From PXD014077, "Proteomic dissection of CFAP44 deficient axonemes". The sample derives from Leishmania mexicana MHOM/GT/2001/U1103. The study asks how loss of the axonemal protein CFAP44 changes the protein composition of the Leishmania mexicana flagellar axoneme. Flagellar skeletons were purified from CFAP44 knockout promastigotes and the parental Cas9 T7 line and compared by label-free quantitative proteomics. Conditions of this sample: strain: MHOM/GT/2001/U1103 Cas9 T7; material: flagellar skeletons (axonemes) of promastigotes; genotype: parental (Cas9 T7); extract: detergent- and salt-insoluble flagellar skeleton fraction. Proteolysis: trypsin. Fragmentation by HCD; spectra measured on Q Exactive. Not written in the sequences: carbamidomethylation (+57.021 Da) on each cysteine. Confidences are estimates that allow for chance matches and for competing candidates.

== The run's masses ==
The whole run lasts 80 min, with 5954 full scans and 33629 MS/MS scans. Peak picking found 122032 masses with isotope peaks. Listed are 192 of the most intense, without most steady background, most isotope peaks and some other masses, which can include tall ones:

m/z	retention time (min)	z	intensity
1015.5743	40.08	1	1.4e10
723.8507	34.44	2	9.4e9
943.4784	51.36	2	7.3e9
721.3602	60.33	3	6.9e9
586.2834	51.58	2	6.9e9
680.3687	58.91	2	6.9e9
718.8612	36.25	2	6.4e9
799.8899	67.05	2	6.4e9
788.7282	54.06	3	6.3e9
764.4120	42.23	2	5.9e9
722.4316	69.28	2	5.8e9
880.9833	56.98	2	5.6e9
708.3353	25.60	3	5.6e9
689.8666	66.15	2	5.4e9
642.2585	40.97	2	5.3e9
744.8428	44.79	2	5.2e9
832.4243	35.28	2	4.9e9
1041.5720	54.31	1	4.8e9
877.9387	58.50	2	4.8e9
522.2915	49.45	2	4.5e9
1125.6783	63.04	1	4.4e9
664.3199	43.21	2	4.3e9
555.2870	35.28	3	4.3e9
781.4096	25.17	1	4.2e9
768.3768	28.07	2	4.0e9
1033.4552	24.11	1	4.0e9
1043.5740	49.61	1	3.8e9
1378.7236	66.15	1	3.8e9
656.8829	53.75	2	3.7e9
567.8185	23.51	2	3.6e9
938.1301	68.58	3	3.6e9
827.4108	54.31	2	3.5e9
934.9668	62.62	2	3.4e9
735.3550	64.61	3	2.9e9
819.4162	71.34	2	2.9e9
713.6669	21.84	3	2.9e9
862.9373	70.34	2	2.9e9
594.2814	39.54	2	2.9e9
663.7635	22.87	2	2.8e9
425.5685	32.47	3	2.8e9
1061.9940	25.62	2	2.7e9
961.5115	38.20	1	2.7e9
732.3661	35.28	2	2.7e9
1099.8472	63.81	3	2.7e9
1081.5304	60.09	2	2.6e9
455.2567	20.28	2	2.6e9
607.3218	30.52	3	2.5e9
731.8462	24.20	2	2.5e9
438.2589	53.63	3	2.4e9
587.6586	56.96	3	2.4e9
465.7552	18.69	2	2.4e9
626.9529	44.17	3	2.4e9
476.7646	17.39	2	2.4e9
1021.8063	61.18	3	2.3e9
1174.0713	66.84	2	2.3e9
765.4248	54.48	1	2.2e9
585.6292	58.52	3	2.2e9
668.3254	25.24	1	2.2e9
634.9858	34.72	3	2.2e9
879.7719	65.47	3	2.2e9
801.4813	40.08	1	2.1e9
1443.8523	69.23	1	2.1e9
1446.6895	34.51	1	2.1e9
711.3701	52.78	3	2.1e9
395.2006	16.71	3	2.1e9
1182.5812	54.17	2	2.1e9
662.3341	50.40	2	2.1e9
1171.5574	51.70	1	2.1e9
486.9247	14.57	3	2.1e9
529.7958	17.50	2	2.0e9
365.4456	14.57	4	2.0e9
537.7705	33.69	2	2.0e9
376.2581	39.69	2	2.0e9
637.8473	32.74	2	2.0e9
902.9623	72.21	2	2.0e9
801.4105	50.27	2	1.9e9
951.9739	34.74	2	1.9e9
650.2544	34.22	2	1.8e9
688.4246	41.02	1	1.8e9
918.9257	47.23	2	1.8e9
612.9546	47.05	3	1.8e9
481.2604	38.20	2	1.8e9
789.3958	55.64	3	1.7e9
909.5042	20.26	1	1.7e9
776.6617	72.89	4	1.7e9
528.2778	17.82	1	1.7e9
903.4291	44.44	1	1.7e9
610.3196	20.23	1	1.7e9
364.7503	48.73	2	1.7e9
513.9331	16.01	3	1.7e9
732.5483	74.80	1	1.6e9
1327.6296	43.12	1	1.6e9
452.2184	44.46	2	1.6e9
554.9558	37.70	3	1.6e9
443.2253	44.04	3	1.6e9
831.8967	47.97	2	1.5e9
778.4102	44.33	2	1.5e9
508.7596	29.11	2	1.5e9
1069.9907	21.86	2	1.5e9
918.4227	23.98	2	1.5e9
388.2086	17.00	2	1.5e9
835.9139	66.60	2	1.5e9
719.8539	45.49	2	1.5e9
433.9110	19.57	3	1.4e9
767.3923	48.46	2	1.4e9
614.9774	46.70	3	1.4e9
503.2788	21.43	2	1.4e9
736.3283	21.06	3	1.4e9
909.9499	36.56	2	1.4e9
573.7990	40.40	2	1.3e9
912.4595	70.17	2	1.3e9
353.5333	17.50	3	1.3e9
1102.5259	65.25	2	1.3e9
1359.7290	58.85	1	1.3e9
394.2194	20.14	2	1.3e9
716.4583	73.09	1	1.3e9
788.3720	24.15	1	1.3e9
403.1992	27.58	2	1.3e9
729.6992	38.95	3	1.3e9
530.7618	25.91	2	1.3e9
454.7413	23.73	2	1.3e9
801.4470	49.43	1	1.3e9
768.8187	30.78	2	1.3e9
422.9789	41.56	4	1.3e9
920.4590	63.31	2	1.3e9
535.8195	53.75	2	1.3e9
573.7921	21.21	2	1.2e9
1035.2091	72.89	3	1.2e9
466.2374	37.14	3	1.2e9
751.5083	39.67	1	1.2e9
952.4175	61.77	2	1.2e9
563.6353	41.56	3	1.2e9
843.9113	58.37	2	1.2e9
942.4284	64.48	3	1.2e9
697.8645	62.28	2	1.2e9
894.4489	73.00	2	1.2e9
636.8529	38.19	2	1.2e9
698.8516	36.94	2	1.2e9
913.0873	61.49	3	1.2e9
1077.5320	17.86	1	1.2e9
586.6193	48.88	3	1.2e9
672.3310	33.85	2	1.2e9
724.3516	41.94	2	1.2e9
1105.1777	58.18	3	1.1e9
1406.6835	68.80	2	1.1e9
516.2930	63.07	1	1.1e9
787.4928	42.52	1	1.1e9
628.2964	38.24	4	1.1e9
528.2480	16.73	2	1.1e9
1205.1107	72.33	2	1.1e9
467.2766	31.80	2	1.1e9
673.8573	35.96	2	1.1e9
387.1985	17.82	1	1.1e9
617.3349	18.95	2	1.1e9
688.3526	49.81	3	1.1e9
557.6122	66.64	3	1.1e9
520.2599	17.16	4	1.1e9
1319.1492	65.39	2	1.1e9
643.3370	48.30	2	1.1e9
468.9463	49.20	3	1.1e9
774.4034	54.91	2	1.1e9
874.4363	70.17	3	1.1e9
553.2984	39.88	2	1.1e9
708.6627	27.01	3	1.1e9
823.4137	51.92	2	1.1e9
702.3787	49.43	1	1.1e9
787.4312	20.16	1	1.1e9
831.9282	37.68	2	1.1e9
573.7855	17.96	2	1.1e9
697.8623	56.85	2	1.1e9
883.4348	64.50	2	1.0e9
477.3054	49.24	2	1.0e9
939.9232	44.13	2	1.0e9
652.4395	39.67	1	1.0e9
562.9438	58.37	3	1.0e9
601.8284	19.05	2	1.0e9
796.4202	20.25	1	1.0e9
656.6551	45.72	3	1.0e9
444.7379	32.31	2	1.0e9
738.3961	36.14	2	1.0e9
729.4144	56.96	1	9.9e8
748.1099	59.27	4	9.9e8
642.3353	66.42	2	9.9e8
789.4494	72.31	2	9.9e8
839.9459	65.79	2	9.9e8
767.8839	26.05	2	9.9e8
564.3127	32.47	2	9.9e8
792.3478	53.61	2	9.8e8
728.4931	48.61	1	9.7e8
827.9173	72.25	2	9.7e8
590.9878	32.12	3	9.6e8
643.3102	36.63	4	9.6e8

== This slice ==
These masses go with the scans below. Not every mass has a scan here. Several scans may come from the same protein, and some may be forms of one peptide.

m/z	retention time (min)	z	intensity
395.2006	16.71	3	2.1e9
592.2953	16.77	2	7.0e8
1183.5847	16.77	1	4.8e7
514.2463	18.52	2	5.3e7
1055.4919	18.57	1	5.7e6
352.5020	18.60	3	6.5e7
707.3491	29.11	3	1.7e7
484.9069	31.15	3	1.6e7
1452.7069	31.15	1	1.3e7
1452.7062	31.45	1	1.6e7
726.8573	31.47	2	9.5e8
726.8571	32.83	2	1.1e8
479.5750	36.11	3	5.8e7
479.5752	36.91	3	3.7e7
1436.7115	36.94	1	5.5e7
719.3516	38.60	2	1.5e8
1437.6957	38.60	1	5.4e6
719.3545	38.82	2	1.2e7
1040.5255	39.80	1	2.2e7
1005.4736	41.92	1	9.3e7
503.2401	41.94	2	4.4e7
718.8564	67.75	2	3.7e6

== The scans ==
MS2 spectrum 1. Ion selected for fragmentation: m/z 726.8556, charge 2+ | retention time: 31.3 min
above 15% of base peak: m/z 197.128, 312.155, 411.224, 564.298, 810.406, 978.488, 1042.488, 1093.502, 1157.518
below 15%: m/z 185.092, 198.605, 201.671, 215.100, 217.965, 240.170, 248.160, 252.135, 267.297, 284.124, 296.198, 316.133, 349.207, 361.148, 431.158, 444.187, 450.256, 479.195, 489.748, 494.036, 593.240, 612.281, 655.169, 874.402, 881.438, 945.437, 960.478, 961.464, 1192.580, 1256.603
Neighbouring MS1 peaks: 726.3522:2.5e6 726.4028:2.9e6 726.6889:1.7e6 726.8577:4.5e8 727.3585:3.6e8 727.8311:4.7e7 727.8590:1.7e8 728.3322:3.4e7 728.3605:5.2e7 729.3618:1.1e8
Marked peaks:
m/z 248.160: y2 +TK
m/z 349.207: y3 +T
m/z 450.256: y4 +T
m/z 564.298: y5 +N
m/z 874.402: y7 +M[+15.9949]Y
m/z 945.437: y8 +A
m/z 1042.488: y9 +P
m/z 1157.518: y10 +D
m/z 197.128: b2 +VP
m/z 296.198: b3 +V
m/z 411.224: b4 +D
m/z 810.406: y7-64
m/z 881.438: y8-64
m/z 978.488: y9-64
m/z 1192.580: y11-64
m/z 284.124: DPA internal
m/z 312.155: PVD internal
m/z 316.133: PAM[+15.9949] internal
m/z 431.158: DPAM[+15.9949] internal
m/z 479.195: PAM[+15.9949]Y internal
m/z 593.240: PAM[+15.9949]YN internal
Putative IDs:
  VPVDPAM[+15.9949]YNTTTK (99%)

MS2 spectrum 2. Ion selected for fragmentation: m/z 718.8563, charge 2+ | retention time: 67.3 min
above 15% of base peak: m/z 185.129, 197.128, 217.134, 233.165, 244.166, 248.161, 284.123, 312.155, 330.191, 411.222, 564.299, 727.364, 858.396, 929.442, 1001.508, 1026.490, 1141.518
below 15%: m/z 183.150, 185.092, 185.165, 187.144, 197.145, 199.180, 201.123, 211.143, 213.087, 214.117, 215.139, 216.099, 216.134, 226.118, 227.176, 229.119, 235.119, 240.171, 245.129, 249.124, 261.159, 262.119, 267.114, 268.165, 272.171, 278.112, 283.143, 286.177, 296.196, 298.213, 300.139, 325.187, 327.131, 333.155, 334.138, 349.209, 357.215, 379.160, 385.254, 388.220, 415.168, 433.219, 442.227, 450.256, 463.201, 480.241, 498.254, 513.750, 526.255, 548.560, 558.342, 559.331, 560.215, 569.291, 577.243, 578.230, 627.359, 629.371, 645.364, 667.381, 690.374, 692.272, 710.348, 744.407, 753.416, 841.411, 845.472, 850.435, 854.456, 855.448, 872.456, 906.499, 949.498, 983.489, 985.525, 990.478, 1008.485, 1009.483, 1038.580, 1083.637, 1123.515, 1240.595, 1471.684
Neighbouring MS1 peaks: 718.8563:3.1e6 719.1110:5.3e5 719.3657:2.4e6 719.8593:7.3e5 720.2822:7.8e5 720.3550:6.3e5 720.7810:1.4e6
Against scan 1, the neutral mass is about 16.00 Da lighter. Shared peaks include scan 1's b2, b3, b4, y2, y3, y4 and y5. Shifted by that mass: that scan's y7 to 858.396, y8 to 929.442, y9 to 1026.490, y10 to 1141.518.
Marked peaks:
m/z 248.161: y2 +TK
m/z 349.209: y3 +T
m/z 450.256: y4 +T
m/z 564.299: y5 +N
m/z 727.364: y6 +Y
m/z 858.396: y7 +M
m/z 929.442: y8 +A
m/z 1026.490: y9 +P
m/z 513.750: y9^2
m/z 1141.518: y10 +D
m/z 1240.595: y11 +V
m/z 197.128: b2 +VP
m/z 296.196: b3 +V
m/z 411.222: b4 +D
m/z 710.348: b7 +PAM
m/z 1008.485: y9-18
m/z 1123.515: y10-18
m/z 284.123: DPA internal
m/z 300.139: PAM internal
m/z 312.155: PVD internal
m/z 379.160: YNT internal
m/z 463.201: PAMY internal
m/z 577.243: PAMYN internal
Putative IDs:
  VPVDPAMYNTTTK (99%)
Probable second peptide in the scan: HPLPLSPSDGIAITALASYTK [z=3] - b2 235.119, y4 498.254, b5 558.342, y5 569.291, y7 753.416, y8 854.456, b10 1001.508, y10 1038.580

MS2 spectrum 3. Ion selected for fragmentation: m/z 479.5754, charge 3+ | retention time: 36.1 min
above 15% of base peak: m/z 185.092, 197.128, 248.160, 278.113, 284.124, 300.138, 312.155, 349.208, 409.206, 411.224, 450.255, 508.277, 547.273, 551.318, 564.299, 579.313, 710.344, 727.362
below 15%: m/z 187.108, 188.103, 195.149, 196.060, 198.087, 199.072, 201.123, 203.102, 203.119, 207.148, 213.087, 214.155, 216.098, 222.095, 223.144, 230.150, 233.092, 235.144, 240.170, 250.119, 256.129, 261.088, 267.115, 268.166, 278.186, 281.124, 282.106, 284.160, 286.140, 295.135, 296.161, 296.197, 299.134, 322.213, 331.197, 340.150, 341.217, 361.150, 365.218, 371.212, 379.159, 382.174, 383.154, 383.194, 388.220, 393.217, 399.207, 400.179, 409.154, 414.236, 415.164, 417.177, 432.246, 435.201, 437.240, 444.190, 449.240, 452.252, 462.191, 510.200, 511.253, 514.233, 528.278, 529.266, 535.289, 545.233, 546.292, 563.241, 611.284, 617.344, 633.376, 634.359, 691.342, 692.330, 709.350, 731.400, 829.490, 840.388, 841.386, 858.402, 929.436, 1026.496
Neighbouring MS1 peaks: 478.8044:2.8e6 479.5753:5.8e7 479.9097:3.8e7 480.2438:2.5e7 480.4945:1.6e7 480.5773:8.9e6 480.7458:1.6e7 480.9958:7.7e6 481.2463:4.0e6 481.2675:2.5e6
The same neutral mass as scan 2, at another charge, but 31 min earlier. The peaks in common include scan 2's y2, y3, y4, y5, y6, y7, y8 and y9.
Marked peaks:
m/z 248.160: y2 +TK
m/z 349.208: y3 +T
m/z 450.255: y4 +T
m/z 564.299: y5 +N
m/z 727.362: y6 +Y
m/z 858.402: y7 +M
m/z 929.436: y8 +A
m/z 1026.496: y9 +P
m/z 197.128: b2 +VP
m/z 296.197: b3 +V
m/z 411.224: b4 +D
m/z 508.277: b5 +P
m/z 579.313: b6 +A
m/z 230.150: y2-18
m/z 331.197: y3-18
m/z 432.246: y4-18
m/z 546.292: y5-18
m/z 547.273: y5-17
m/z 709.350: y6-18
m/z 840.388: y7-18
m/z 278.186: b3-18
m/z 393.217: b4-18
m/z 551.318: a6
m/z 185.092: DP-28 internal
m/z 188.103: NT-28 internal
m/z 198.087: NT-18 internal
m/z 203.102: TT internal
m/z 213.087: DP internal
m/z 216.098: NT internal
m/z 250.119: YN-28 internal
m/z 278.113: YN internal
m/z 284.124: DPA internal
m/z 300.138: PAM internal
m/z 312.155: PVD internal
m/z 361.150: YNT-18 internal
m/z 379.159: YNT internal
m/z 383.194: VDPA internal
m/z 409.154: MYN internal
m/z 409.206: PVDP internal
m/z 415.164: DPAM internal
m/z 510.200: MYNT internal
m/z 611.284: PVDPAM internal
Putative IDs:
  VPVDPAMYNTTTK (98%)

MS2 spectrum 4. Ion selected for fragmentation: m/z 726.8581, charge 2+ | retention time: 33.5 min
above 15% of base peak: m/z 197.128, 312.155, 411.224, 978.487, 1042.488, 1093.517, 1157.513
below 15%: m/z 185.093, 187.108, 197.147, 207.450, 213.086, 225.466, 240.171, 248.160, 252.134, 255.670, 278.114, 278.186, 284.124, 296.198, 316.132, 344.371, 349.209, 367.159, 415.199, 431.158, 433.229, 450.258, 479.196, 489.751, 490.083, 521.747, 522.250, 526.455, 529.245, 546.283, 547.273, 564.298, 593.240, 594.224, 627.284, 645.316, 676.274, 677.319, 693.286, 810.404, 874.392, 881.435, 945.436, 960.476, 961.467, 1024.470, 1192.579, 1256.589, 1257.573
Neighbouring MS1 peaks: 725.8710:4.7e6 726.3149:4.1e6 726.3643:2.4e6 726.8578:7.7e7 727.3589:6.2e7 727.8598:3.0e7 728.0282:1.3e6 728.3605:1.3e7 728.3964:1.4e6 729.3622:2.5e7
The same precursor as scan 1, but 2 min later. The peaks in common include scan 1's y2, y3, y4, y5, y7, y8, y9 and y10.
Marked peaks:
m/z 248.160: y2 +TK
m/z 349.209: y3 +T
m/z 450.258: y4 +T
m/z 564.298: y5 +N
m/z 874.392: y7 +M[+15.9949]Y
m/z 945.436: y8 +A
m/z 1042.488: y9 +P
m/z 521.747: y9^2
m/z 1157.513: y10 +D
m/z 1256.589: y11 +V
m/z 677.319: y12^2 +P
m/z 197.128: b2 +VP
m/z 296.198: b3 +V
m/z 411.224: b4 +D
m/z 433.229: y4-17
m/z 546.283: y5-18
m/z 547.273: y5-17
m/z 810.404: y7-64
m/z 881.435: y8-64
m/z 978.487: y9-64
m/z 1024.470: y9-18
m/z 489.751: y9-64^2
m/z 1093.517: y10-64
m/z 1192.579: y11-64
m/z 278.186: b3-18
m/z 185.093: DP-28 internal
m/z 213.086: DP internal
m/z 278.114: YN internal
m/z 284.124: DPA internal
m/z 312.155: PVD internal
m/z 316.132: PAM[+15.9949] internal
m/z 431.158: DPAM[+15.9949] internal
m/z 479.196: PAM[+15.9949]Y internal
m/z 593.240: PAM[+15.9949]YN internal
m/z 627.284: PVDPAM[+15.9949] internal
Putative IDs:
  VPVDPAM[+15.9949]YNTTTK (99%)

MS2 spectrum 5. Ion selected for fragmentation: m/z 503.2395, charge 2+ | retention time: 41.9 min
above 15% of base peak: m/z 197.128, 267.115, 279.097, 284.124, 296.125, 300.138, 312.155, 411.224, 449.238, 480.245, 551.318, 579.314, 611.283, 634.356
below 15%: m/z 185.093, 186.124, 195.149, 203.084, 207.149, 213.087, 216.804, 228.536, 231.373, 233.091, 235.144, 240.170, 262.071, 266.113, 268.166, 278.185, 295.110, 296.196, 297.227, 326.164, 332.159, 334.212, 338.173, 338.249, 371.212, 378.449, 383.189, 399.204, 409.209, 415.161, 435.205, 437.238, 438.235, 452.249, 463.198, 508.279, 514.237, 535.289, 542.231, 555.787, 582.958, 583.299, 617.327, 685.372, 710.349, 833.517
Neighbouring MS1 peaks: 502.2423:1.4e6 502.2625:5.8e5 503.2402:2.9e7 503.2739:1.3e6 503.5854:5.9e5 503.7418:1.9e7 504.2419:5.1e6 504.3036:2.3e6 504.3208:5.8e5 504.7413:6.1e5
Compared with scan 2, the neutral mass is about 431.23 Da lighter. The peaks in common include that scan's b2, b3, b4 and b7. Moved by the same mass: scan 2's y6 to 296.125 (y2 here).
Marked peaks:
m/z 296.125: y2 +YN
m/z 197.128: b2 +VP
m/z 296.196: b3 +V
m/z 411.224: b4 +D
m/z 508.279: b5 +P
m/z 579.314: b6 +A
m/z 710.349: b7 +M
m/z 279.097: y2-17
m/z 278.185: b3-18
m/z 551.318: a6
m/z 284.124: DPA internal
m/z 300.138: PAM internal
m/z 312.155: PVD internal
m/z 409.209: PVDP internal
m/z 415.161: DPAM internal
m/z 463.198: PAMY internal
m/z 480.245: PVDPA internal
m/z 611.283: PVDPAM internal
Putative IDs:
  VPVDPAMYN (98%)

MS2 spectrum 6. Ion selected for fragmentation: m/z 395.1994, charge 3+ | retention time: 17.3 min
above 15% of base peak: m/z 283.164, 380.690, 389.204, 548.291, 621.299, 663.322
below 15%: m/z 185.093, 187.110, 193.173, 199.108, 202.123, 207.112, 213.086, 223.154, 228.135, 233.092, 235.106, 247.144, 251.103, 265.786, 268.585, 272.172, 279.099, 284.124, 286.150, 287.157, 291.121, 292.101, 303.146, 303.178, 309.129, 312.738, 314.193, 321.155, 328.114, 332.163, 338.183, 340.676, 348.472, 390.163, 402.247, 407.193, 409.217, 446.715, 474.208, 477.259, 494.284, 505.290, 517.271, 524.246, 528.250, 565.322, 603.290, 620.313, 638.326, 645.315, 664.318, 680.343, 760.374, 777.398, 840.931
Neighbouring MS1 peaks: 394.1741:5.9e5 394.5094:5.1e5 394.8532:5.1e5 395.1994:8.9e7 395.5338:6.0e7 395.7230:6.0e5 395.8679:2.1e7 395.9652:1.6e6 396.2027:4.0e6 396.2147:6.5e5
Marked peaks:
m/z 494.284: y3 +YRR
m/z 565.322: y4 +A
m/z 283.164: y4^2
m/z 680.343: y5 +D
m/z 340.676: y5^2
m/z 777.398: y6 +P
m/z 389.204: y6^2
m/z 446.715: y7^2 +D
m/z 528.250: y8^2 +Y
m/z 407.193: b3 +KYD
m/z 314.193: y2-17
m/z 477.259: y3-17
m/z 548.291: y4-17
m/z 663.322: y5-17
m/z 332.163: y5-17^2
m/z 760.374: y6-17
m/z 380.690: y6-17^2
m/z 390.163: b3-17
m/z 185.093: DP-28 internal
m/z 207.112: AY-28 internal
m/z 213.086: DP internal
m/z 235.106: AY internal
m/z 251.103: YD-28 internal
m/z 279.099: YD internal
m/z 284.124: PDA internal
m/z 328.114: DPD internal
m/z 603.290: PDAYR internal
Putative IDs:
  KYDPDAYRR (99%)

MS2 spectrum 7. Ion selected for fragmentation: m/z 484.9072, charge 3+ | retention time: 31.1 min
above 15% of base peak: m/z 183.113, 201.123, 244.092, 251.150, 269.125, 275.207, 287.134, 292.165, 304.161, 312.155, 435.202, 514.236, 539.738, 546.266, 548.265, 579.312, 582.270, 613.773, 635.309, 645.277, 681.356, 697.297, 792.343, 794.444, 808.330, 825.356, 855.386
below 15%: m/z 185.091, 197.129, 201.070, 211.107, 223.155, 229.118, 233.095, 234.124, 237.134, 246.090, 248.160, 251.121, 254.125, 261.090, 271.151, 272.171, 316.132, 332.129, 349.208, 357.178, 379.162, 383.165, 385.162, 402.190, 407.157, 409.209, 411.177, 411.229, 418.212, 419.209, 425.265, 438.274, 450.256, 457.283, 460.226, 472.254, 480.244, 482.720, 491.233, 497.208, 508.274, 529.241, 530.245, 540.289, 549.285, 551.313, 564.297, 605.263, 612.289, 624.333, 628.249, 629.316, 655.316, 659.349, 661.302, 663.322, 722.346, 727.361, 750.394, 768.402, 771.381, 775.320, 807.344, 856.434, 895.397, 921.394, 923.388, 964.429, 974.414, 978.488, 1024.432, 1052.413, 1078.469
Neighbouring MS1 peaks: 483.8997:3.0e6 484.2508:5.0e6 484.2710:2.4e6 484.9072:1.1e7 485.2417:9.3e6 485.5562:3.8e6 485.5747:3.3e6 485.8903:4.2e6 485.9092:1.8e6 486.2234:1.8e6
Same neutral mass as scan 4, in a different charge state, but 2 min earlier. Recurring here: that scan's b2, y2, y3, y4 and y5.
Marked peaks:
m/z 248.160: y2 +TK
m/z 349.208: y3 +T
m/z 450.256: y4 +T
m/z 564.297: y5 +N
m/z 727.361: y6 +Y
m/z 197.129: b2 +VP
m/z 508.274: b5 +VDP
m/z 579.312: b6 +A
m/z 978.488: y9-64
Putative IDs:
  VPVDPAM[+15.9949]YNTTTK (90%)
Probable second peptide in the scan: EVMNRQDFMER [z=3] - b2 229.118, y2 304.161, y3 435.202, y4 582.270, y5 697.297, y6 825.356

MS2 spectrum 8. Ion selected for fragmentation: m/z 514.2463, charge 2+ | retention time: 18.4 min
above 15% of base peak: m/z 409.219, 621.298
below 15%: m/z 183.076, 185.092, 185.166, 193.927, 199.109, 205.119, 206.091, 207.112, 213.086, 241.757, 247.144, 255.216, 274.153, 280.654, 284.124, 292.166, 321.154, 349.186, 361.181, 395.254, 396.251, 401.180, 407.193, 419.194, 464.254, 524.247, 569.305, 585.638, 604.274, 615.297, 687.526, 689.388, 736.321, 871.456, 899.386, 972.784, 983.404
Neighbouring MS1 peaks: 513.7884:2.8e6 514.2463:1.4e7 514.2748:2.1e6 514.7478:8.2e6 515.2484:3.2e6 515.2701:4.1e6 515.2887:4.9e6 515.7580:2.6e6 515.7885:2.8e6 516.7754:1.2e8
Relative to scan 6, the neutral mass is about 156.10 Da lighter. The peaks in common include scan 6's b3. Moved by the same mass: that scan's y4 to 409.219 (y3 here), y5 to 524.247 (y4 here), y6 to 621.298 (y5 here).
Marked peaks:
m/z 409.219: y3 +AYR
m/z 524.247: y4 +D
m/z 621.298: y5 +P
m/z 736.321: y6 +D
m/z 899.386: y7 +Y
m/z 292.166: b2 +KY
m/z 407.193: b3 +D
m/z 321.154: y2-17
m/z 604.274: y5-17
m/z 274.153: b2-18
m/z 185.092: DP-28 internal
m/z 213.086: DP internal
m/z 284.124: PDA internal
Putative IDs:
  KYDPDAYR (99%)

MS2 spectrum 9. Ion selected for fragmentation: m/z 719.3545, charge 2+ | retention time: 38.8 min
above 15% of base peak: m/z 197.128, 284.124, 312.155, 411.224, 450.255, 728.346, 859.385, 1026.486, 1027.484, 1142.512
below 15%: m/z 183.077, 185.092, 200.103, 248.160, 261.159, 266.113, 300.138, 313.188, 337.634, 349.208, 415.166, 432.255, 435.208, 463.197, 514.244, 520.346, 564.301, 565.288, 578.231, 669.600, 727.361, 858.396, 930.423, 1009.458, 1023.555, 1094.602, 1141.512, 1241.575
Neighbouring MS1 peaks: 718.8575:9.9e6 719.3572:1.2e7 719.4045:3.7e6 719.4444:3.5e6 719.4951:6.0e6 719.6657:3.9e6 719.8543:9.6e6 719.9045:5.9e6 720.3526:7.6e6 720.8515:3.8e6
Relative to scan 3, the neutral mass is about 0.99 Da heavier. The peaks in common include scan 3's b2, b4, y2, y3 and y4. Shifted by that mass: that scan's y5 to 565.288, y6 to 728.346, y7 to 859.385, y8 to 930.423, y9 to 1027.484.
Marked peaks:
m/z 248.160: y2 +TK
m/z 349.208: y3 +T
m/z 450.255: y4 +T
m/z 565.288: y5 +N[+0.9840]
m/z 728.346: y6 +Y
m/z 859.385: y7 +M
m/z 930.423: y8 +A
m/z 1027.484: y9 +P
m/z 514.244: y9^2
m/z 1142.512: y10 +D
m/z 1241.575: y11 +V
m/z 197.128: b2 +VP
m/z 411.224: b4 +VD
m/z 1009.458: y9-18
m/z 284.124: DPA internal
m/z 300.138: PAM internal
m/z 312.155: PVD internal
m/z 415.166: DPAM internal
m/z 578.231: PAMYN[+0.9840] internal
Putative IDs:
  VPVDPAMYN[+0.9840]TTTK (95%)

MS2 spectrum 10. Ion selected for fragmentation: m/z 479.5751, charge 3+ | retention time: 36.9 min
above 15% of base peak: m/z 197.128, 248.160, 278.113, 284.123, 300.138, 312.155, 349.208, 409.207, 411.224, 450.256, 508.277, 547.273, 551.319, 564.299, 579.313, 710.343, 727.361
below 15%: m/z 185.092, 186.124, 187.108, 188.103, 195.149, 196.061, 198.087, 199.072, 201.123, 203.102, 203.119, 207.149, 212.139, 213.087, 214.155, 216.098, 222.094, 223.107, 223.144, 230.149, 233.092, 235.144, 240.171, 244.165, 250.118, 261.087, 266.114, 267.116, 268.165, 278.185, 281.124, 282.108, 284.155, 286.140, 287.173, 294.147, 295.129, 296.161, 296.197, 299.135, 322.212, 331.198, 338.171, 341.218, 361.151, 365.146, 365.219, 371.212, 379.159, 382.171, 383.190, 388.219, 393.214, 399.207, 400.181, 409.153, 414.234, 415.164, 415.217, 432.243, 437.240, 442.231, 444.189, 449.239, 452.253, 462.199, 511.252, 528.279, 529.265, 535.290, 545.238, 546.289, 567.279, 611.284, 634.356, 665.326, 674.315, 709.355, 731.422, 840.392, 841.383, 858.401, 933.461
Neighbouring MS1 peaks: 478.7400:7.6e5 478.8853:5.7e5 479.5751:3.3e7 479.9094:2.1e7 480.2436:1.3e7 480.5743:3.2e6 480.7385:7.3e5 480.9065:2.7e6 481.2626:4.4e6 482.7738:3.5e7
The same precursor as scan 3. Recurring here: that scan's b5, b6, y2, y3, y4, y5, y6 and y7.
Marked peaks:
m/z 248.160: y2 +TK
m/z 349.208: y3 +T
m/z 450.256: y4 +T
m/z 564.299: y5 +N
m/z 727.361: y6 +Y
m/z 858.401: y7 +M
m/z 197.128: b2 +VP
m/z 296.197: b3 +V
m/z 411.224: b4 +D
m/z 508.277: b5 +P
m/z 579.313: b6 +A
m/z 230.149: y2-18
m/z 331.198: y3-18
m/z 432.243: y4-18
m/z 546.289: y5-18
m/z 547.273: y5-17
m/z 709.355: y6-18
m/z 840.392: y7-18
m/z 841.383: y7-17
m/z 278.185: b3-18
m/z 393.214: b4-18
m/z 551.319: a6
m/z 185.092: DP-28 internal
m/z 188.103: NT-28 internal
m/z 198.087: NT-18 internal
m/z 203.102: TT internal
m/z 213.087: DP internal
m/z 216.098: NT internal
m/z 250.118: YN-28 internal
m/z 278.113: YN internal
m/z 284.123: DPA internal
m/z 300.138: PAM internal
m/z 312.155: PVD internal
m/z 361.151: YNT-18 internal
m/z 379.159: YNT internal
m/z 383.190: VDPA internal
m/z 409.153: MYN internal
m/z 409.207: PVDP internal
m/z 415.164: DPAM internal
m/z 611.284: PVDPAM internal
Putative IDs:
  VPVDPAMYNTTTK (98%)

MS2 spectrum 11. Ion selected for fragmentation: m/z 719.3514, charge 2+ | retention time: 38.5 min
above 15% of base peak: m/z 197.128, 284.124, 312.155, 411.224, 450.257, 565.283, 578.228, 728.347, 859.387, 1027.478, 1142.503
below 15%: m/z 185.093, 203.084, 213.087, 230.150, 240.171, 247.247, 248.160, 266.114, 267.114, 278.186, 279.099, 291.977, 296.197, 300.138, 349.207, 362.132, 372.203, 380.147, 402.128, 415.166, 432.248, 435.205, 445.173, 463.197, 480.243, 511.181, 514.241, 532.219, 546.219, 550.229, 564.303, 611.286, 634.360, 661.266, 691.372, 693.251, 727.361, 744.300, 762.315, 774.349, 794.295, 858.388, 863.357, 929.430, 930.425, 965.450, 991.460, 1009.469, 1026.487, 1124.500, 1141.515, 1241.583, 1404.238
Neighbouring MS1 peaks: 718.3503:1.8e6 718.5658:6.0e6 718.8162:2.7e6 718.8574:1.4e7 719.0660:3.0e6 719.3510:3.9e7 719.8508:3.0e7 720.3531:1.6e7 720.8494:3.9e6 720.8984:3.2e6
Same precursor as scan 9 and at about the same time. Recurring here: scan 9's y5, y6, y7, y8, y9, y9^2, y10 and y11.
Marked peaks:
m/z 248.160: y2 +TK
m/z 349.207: y3 +T
m/z 450.257: y4 +T
m/z 565.283: y5 +N[+0.9840]
m/z 728.347: y6 +Y
m/z 859.387: y7 +M
m/z 930.425: y8 +A
m/z 1027.478: y9 +P
m/z 514.241: y9^2
m/z 1142.503: y10 +D
m/z 1241.583: y11 +V
m/z 197.128: b2 +VP
m/z 296.197: b3 +V
m/z 411.224: b4 +D
m/z 230.150: y2-18
m/z 432.248: y4-18
m/z 1009.469: y9-18
m/z 1124.500: y10-18
m/z 278.186: b3-18
m/z 185.093: DP-28 internal
m/z 203.084: AM internal
m/z 213.087: DP internal
m/z 279.099: YN[+0.9840] internal
m/z 284.124: DPA internal
m/z 300.138: PAM internal
m/z 312.155: PVD internal
m/z 362.132: YN[+0.9840]T-18 internal
m/z 380.147: YN[+0.9840]T internal
m/z 415.166: DPAM internal
m/z 480.243: PVDPA internal
m/z 578.228: PAMYN[+0.9840] internal
m/z 611.286: PVDPAM internal
Putative IDs:
  VPVDPAMYN[+0.9840]TTTK (99%)

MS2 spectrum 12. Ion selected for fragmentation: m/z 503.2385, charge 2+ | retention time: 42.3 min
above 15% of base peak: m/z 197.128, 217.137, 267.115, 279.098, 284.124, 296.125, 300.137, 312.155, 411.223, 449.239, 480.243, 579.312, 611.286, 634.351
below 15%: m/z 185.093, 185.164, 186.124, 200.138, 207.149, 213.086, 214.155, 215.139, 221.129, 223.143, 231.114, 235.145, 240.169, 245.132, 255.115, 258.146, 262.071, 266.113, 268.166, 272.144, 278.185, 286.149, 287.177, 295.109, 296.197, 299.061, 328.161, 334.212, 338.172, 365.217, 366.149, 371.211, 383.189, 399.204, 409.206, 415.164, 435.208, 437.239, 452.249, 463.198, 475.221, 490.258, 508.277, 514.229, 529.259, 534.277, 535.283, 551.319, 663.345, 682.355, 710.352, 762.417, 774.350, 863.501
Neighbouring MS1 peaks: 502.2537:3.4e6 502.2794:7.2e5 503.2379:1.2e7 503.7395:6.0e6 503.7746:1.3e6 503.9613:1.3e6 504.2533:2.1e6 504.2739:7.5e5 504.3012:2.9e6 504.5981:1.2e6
Same precursor as scan 5 and at about the same time. Recurring here: scan 5's b2, b3, b4, b5, b6, b7 and y2.
Marked peaks:
m/z 296.125: y2 +YN
m/z 197.128: b2 +VP
m/z 296.197: b3 +V
m/z 411.223: b4 +D
m/z 508.277: b5 +P
m/z 579.312: b6 +A
m/z 710.352: b7 +M
m/z 279.098: y2-17
m/z 278.185: b3-18
m/z 551.319: a6
m/z 682.355: a7
m/z 284.124: DPA internal
m/z 300.137: PAM internal
m/z 312.155: PVD internal
m/z 366.149: AMY internal
m/z 383.189: VDPA internal
m/z 409.206: PVDP internal
m/z 415.164: DPAM internal
m/z 463.198: PAMY internal
m/z 480.243: PVDPA internal
m/z 611.286: PVDPAM internal
Putative IDs:
  VPVDPAMYN (98%)

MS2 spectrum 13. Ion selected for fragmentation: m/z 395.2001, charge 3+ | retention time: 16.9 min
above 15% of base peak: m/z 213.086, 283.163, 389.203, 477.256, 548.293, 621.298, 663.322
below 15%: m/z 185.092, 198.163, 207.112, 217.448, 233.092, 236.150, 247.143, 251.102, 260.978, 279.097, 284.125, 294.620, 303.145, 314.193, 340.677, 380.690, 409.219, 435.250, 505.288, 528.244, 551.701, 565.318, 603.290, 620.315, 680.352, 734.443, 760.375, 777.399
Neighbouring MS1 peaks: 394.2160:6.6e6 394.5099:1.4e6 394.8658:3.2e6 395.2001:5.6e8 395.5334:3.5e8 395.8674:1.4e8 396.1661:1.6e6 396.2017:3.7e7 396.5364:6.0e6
The same precursor as scan 6 and at about the same time. Shared peaks include that scan's y4, y4^2, y5, y5^2, y6, y6^2 and y8^2.
Marked peaks:
m/z 565.318: y4
m/z 283.163: y4^2
m/z 680.352: y5 +D
m/z 340.677: y5^2
m/z 777.399: y6 +P
m/z 389.203: y6^2
m/z 528.244: y8^2 +YD
m/z 314.193: y2-17
m/z 477.256: y3-17
m/z 548.293: y4-17
m/z 663.322: y5-17
m/z 760.375: y6-17
m/z 380.690: y6-17^2
m/z 185.092: DP-28 internal
m/z 213.086: DP internal
m/z 251.102: YD-28 internal
m/z 279.097: YD internal
m/z 284.125: PDA internal
m/z 603.290: PDAYR internal
Putative IDs:
  KYDPDAYRR (99%)

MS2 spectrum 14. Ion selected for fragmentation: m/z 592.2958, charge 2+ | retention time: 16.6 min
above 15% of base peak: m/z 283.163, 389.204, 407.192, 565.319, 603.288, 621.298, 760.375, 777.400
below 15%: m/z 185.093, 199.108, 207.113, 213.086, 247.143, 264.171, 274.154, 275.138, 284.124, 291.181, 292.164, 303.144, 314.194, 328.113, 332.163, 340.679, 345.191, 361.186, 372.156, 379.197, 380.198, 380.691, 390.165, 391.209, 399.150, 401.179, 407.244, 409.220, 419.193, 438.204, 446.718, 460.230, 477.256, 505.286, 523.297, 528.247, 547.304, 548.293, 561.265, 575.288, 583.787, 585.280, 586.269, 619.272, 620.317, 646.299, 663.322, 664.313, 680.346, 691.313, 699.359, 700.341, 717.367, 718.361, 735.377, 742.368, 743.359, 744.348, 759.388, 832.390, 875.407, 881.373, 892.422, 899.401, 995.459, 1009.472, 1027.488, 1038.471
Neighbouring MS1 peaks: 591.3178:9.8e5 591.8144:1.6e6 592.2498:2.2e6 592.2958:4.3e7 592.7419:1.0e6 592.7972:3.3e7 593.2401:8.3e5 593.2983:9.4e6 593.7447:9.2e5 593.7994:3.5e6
Same neutral mass as scan 6, in a different charge state. Recurring here: that scan's y4, y4^2, y5, y5^2, y6, y6^2, y7^2 and y8^2.
Marked peaks:
m/z 565.319: y4
m/z 283.163: y4^2
m/z 680.346: y5 +D
m/z 340.679: y5^2
m/z 777.400: y6 +P
m/z 389.204: y6^2
m/z 892.422: y7 +D
m/z 446.718: y7^2
m/z 528.247: y8^2 +Y
m/z 292.164: b2 +KY
m/z 407.192: b3 +D
m/z 619.272: b5 +PD
m/z 1009.472: b8 +AYR
m/z 314.194: y2-17
m/z 477.256: y3-17
m/z 548.293: y4-17
m/z 663.322: y5-17
m/z 332.163: y5-17^2
m/z 759.388: y6-18
m/z 760.375: y6-17
m/z 380.198: y6-18^2
m/z 380.691: y6-17^2
m/z 875.407: y7-17
m/z 438.204: y7-17^2
m/z 1038.471: y8-17
m/z 274.154: b2-18
m/z 275.138: b2-17
m/z 390.165: b3-17
m/z 264.171: a2
m/z 379.197: a3
m/z 583.787: prec-17^2
m/z 185.093: DP-28 internal
m/z 213.086: DP internal
m/z 284.124: PDA internal
m/z 328.113: DPD internal
m/z 391.209: AYR internal
m/z 399.150: DPDA internal
m/z 603.288: PDAYR internal
Putative IDs:
  KYDPDAYRR (99%)

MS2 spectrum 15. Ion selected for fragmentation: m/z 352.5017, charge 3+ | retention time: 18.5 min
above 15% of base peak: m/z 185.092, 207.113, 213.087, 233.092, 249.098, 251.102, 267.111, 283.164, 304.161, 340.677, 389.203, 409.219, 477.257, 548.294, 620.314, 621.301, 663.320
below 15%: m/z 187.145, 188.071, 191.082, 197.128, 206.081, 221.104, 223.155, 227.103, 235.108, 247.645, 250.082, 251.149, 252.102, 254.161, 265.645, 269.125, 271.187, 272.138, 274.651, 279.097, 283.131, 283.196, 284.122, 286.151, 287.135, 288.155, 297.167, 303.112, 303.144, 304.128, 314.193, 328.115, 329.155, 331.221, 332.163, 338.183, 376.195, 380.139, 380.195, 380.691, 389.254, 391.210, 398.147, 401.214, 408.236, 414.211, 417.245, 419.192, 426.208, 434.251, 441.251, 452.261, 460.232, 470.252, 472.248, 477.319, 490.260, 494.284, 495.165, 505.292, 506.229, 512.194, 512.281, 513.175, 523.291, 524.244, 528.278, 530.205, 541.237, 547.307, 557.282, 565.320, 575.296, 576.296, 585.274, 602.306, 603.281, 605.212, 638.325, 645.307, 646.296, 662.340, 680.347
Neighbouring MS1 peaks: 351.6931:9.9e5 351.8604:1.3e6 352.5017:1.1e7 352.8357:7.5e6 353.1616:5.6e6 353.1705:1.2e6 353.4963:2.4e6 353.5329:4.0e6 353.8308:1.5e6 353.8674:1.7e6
Compared with scan 6, the neutral mass is about 128.09 Da lighter. The peaks in common include that scan's y3, y4, y4^2, y5, y5^2 and y6^2. Shifted by that mass: scan 6's b3 to 279.097 (b2 here).
Marked peaks:
m/z 331.221: y2 +RR
m/z 494.284: y3 +Y
m/z 247.645: y3^2
m/z 565.320: y4 +A
m/z 283.164: y4^2
m/z 680.347: y5 +D
m/z 340.677: y5^2
m/z 389.203: y6^2 +P
m/z 279.097: b2 +YD
m/z 314.193: y2-17
m/z 477.257: y3-17
m/z 547.307: y4-18
m/z 548.294: y4-17
m/z 274.651: y4-17^2
m/z 662.340: y5-18
m/z 663.320: y5-17
m/z 332.163: y5-17^2
m/z 380.195: y6-18^2
m/z 380.691: y6-17^2
m/z 251.102: a2
m/z 185.092: DP-28 internal
m/z 207.113: AY-28 internal
m/z 213.087: DP internal
m/z 235.108: AY internal
m/z 284.122: PDA internal
m/z 328.115: DPD internal
m/z 391.210: AYR internal
Putative IDs:
  YDPDAYRR (99%)

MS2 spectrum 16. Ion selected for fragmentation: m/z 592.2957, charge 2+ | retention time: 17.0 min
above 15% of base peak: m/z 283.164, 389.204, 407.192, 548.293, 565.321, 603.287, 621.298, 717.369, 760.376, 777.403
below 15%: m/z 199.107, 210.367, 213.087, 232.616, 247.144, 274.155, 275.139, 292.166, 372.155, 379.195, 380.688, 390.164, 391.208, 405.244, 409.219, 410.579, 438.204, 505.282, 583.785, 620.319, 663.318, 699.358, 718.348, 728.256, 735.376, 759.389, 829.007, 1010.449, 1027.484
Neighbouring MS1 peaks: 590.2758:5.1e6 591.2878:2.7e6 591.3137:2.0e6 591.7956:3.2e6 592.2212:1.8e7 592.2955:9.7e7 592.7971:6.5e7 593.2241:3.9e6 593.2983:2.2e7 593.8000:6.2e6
The same precursor as scan 14 and at about the same time. The peaks in common include scan 14's b2, b3, y4, y4^2, y6 and y6^2.
Marked peaks:
m/z 565.321: y4
m/z 283.164: y4^2
m/z 777.403: y6 +PD
m/z 389.204: y6^2
m/z 292.166: b2 +KY
m/z 407.192: b3 +D
m/z 548.293: y4-17
m/z 663.318: y5-17
m/z 759.389: y6-18
m/z 760.376: y6-17
m/z 380.688: y6-17^2
m/z 438.204: y7-17^2
m/z 274.155: b2-18
m/z 275.139: b2-17
m/z 390.164: b3-17
m/z 379.195: a3
m/z 583.785: prec-17^2
m/z 213.087: DP internal
m/z 391.208: AYR internal
m/z 603.287: PDAYR internal
Putative IDs:
  KYDPDAYRR (90%)

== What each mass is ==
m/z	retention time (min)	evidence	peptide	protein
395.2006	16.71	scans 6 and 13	KYDPDAYRR	Microtubule-associated protein (E9AKE4)
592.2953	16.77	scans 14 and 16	KYDPDAYRR	Microtubule-associated protein (E9AKE4)
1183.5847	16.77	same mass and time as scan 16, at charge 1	KYDPDAYRR	Microtubule-associated protein (E9AKE4)
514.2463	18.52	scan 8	KYDPDAYR	Microtubule-associated protein (E9AKE4)
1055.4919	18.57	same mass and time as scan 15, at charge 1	YDPDAYRR	Microtubule-associated protein (E9AKE4)
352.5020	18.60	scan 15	YDPDAYRR	Microtubule-associated protein (E9AKE4)
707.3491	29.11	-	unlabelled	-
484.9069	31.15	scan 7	VPVDPAM[+15.9949]YNTTTK	Microtubule-associated protein (E9AKE4)
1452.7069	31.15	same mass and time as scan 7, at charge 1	VPVDPAM[+15.9949]YNTTTK	Microtubule-associated protein (E9AKE4)
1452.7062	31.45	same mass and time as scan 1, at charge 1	VPVDPAM[+15.9949]YNTTTK	Microtubule-associated protein (E9AKE4)
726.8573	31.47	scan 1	VPVDPAM[+15.9949]YNTTTK	Microtubule-associated protein (E9AKE4)
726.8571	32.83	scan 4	VPVDPAM[+15.9949]YNTTTK	Microtubule-associated protein (E9AKE4)
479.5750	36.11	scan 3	VPVDPAMYNTTTK	Microtubule-associated protein (E9AKE4)
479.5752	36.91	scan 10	VPVDPAMYNTTTK	Microtubule-associated protein (E9AKE4)
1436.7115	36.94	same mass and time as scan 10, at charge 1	VPVDPAMYNTTTK	Microtubule-associated protein (E9AKE4)
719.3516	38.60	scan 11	VPVDPAMYN[+0.9840]TTTK	Microtubule-associated protein (E9AKE4)
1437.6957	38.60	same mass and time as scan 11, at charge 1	VPVDPAMYN[+0.9840]TTTK	Microtubule-associated protein (E9AKE4)
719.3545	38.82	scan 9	VPVDPAMYN[+0.9840]TTTK	Microtubule-associated protein (E9AKE4)
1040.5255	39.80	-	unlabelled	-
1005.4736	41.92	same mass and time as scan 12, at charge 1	VPVDPAMYN	Microtubule-associated protein (E9AKE4)
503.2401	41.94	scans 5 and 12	VPVDPAMYN	Microtubule-associated protein (E9AKE4)
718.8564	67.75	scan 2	VPVDPAMYNTTTK	Microtubule-associated protein (E9AKE4)

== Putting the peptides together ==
- Scans 1, 2, 3, 4, 5, 6, 7, 8, 9, 10, 11, 12, 13, 14, 15 and 16: 5 peptides of Microtubule-associated protein (LMXM_05_0380, E9AKE4). These scans cover residues 87-99 and 370-378 of its 784 residues.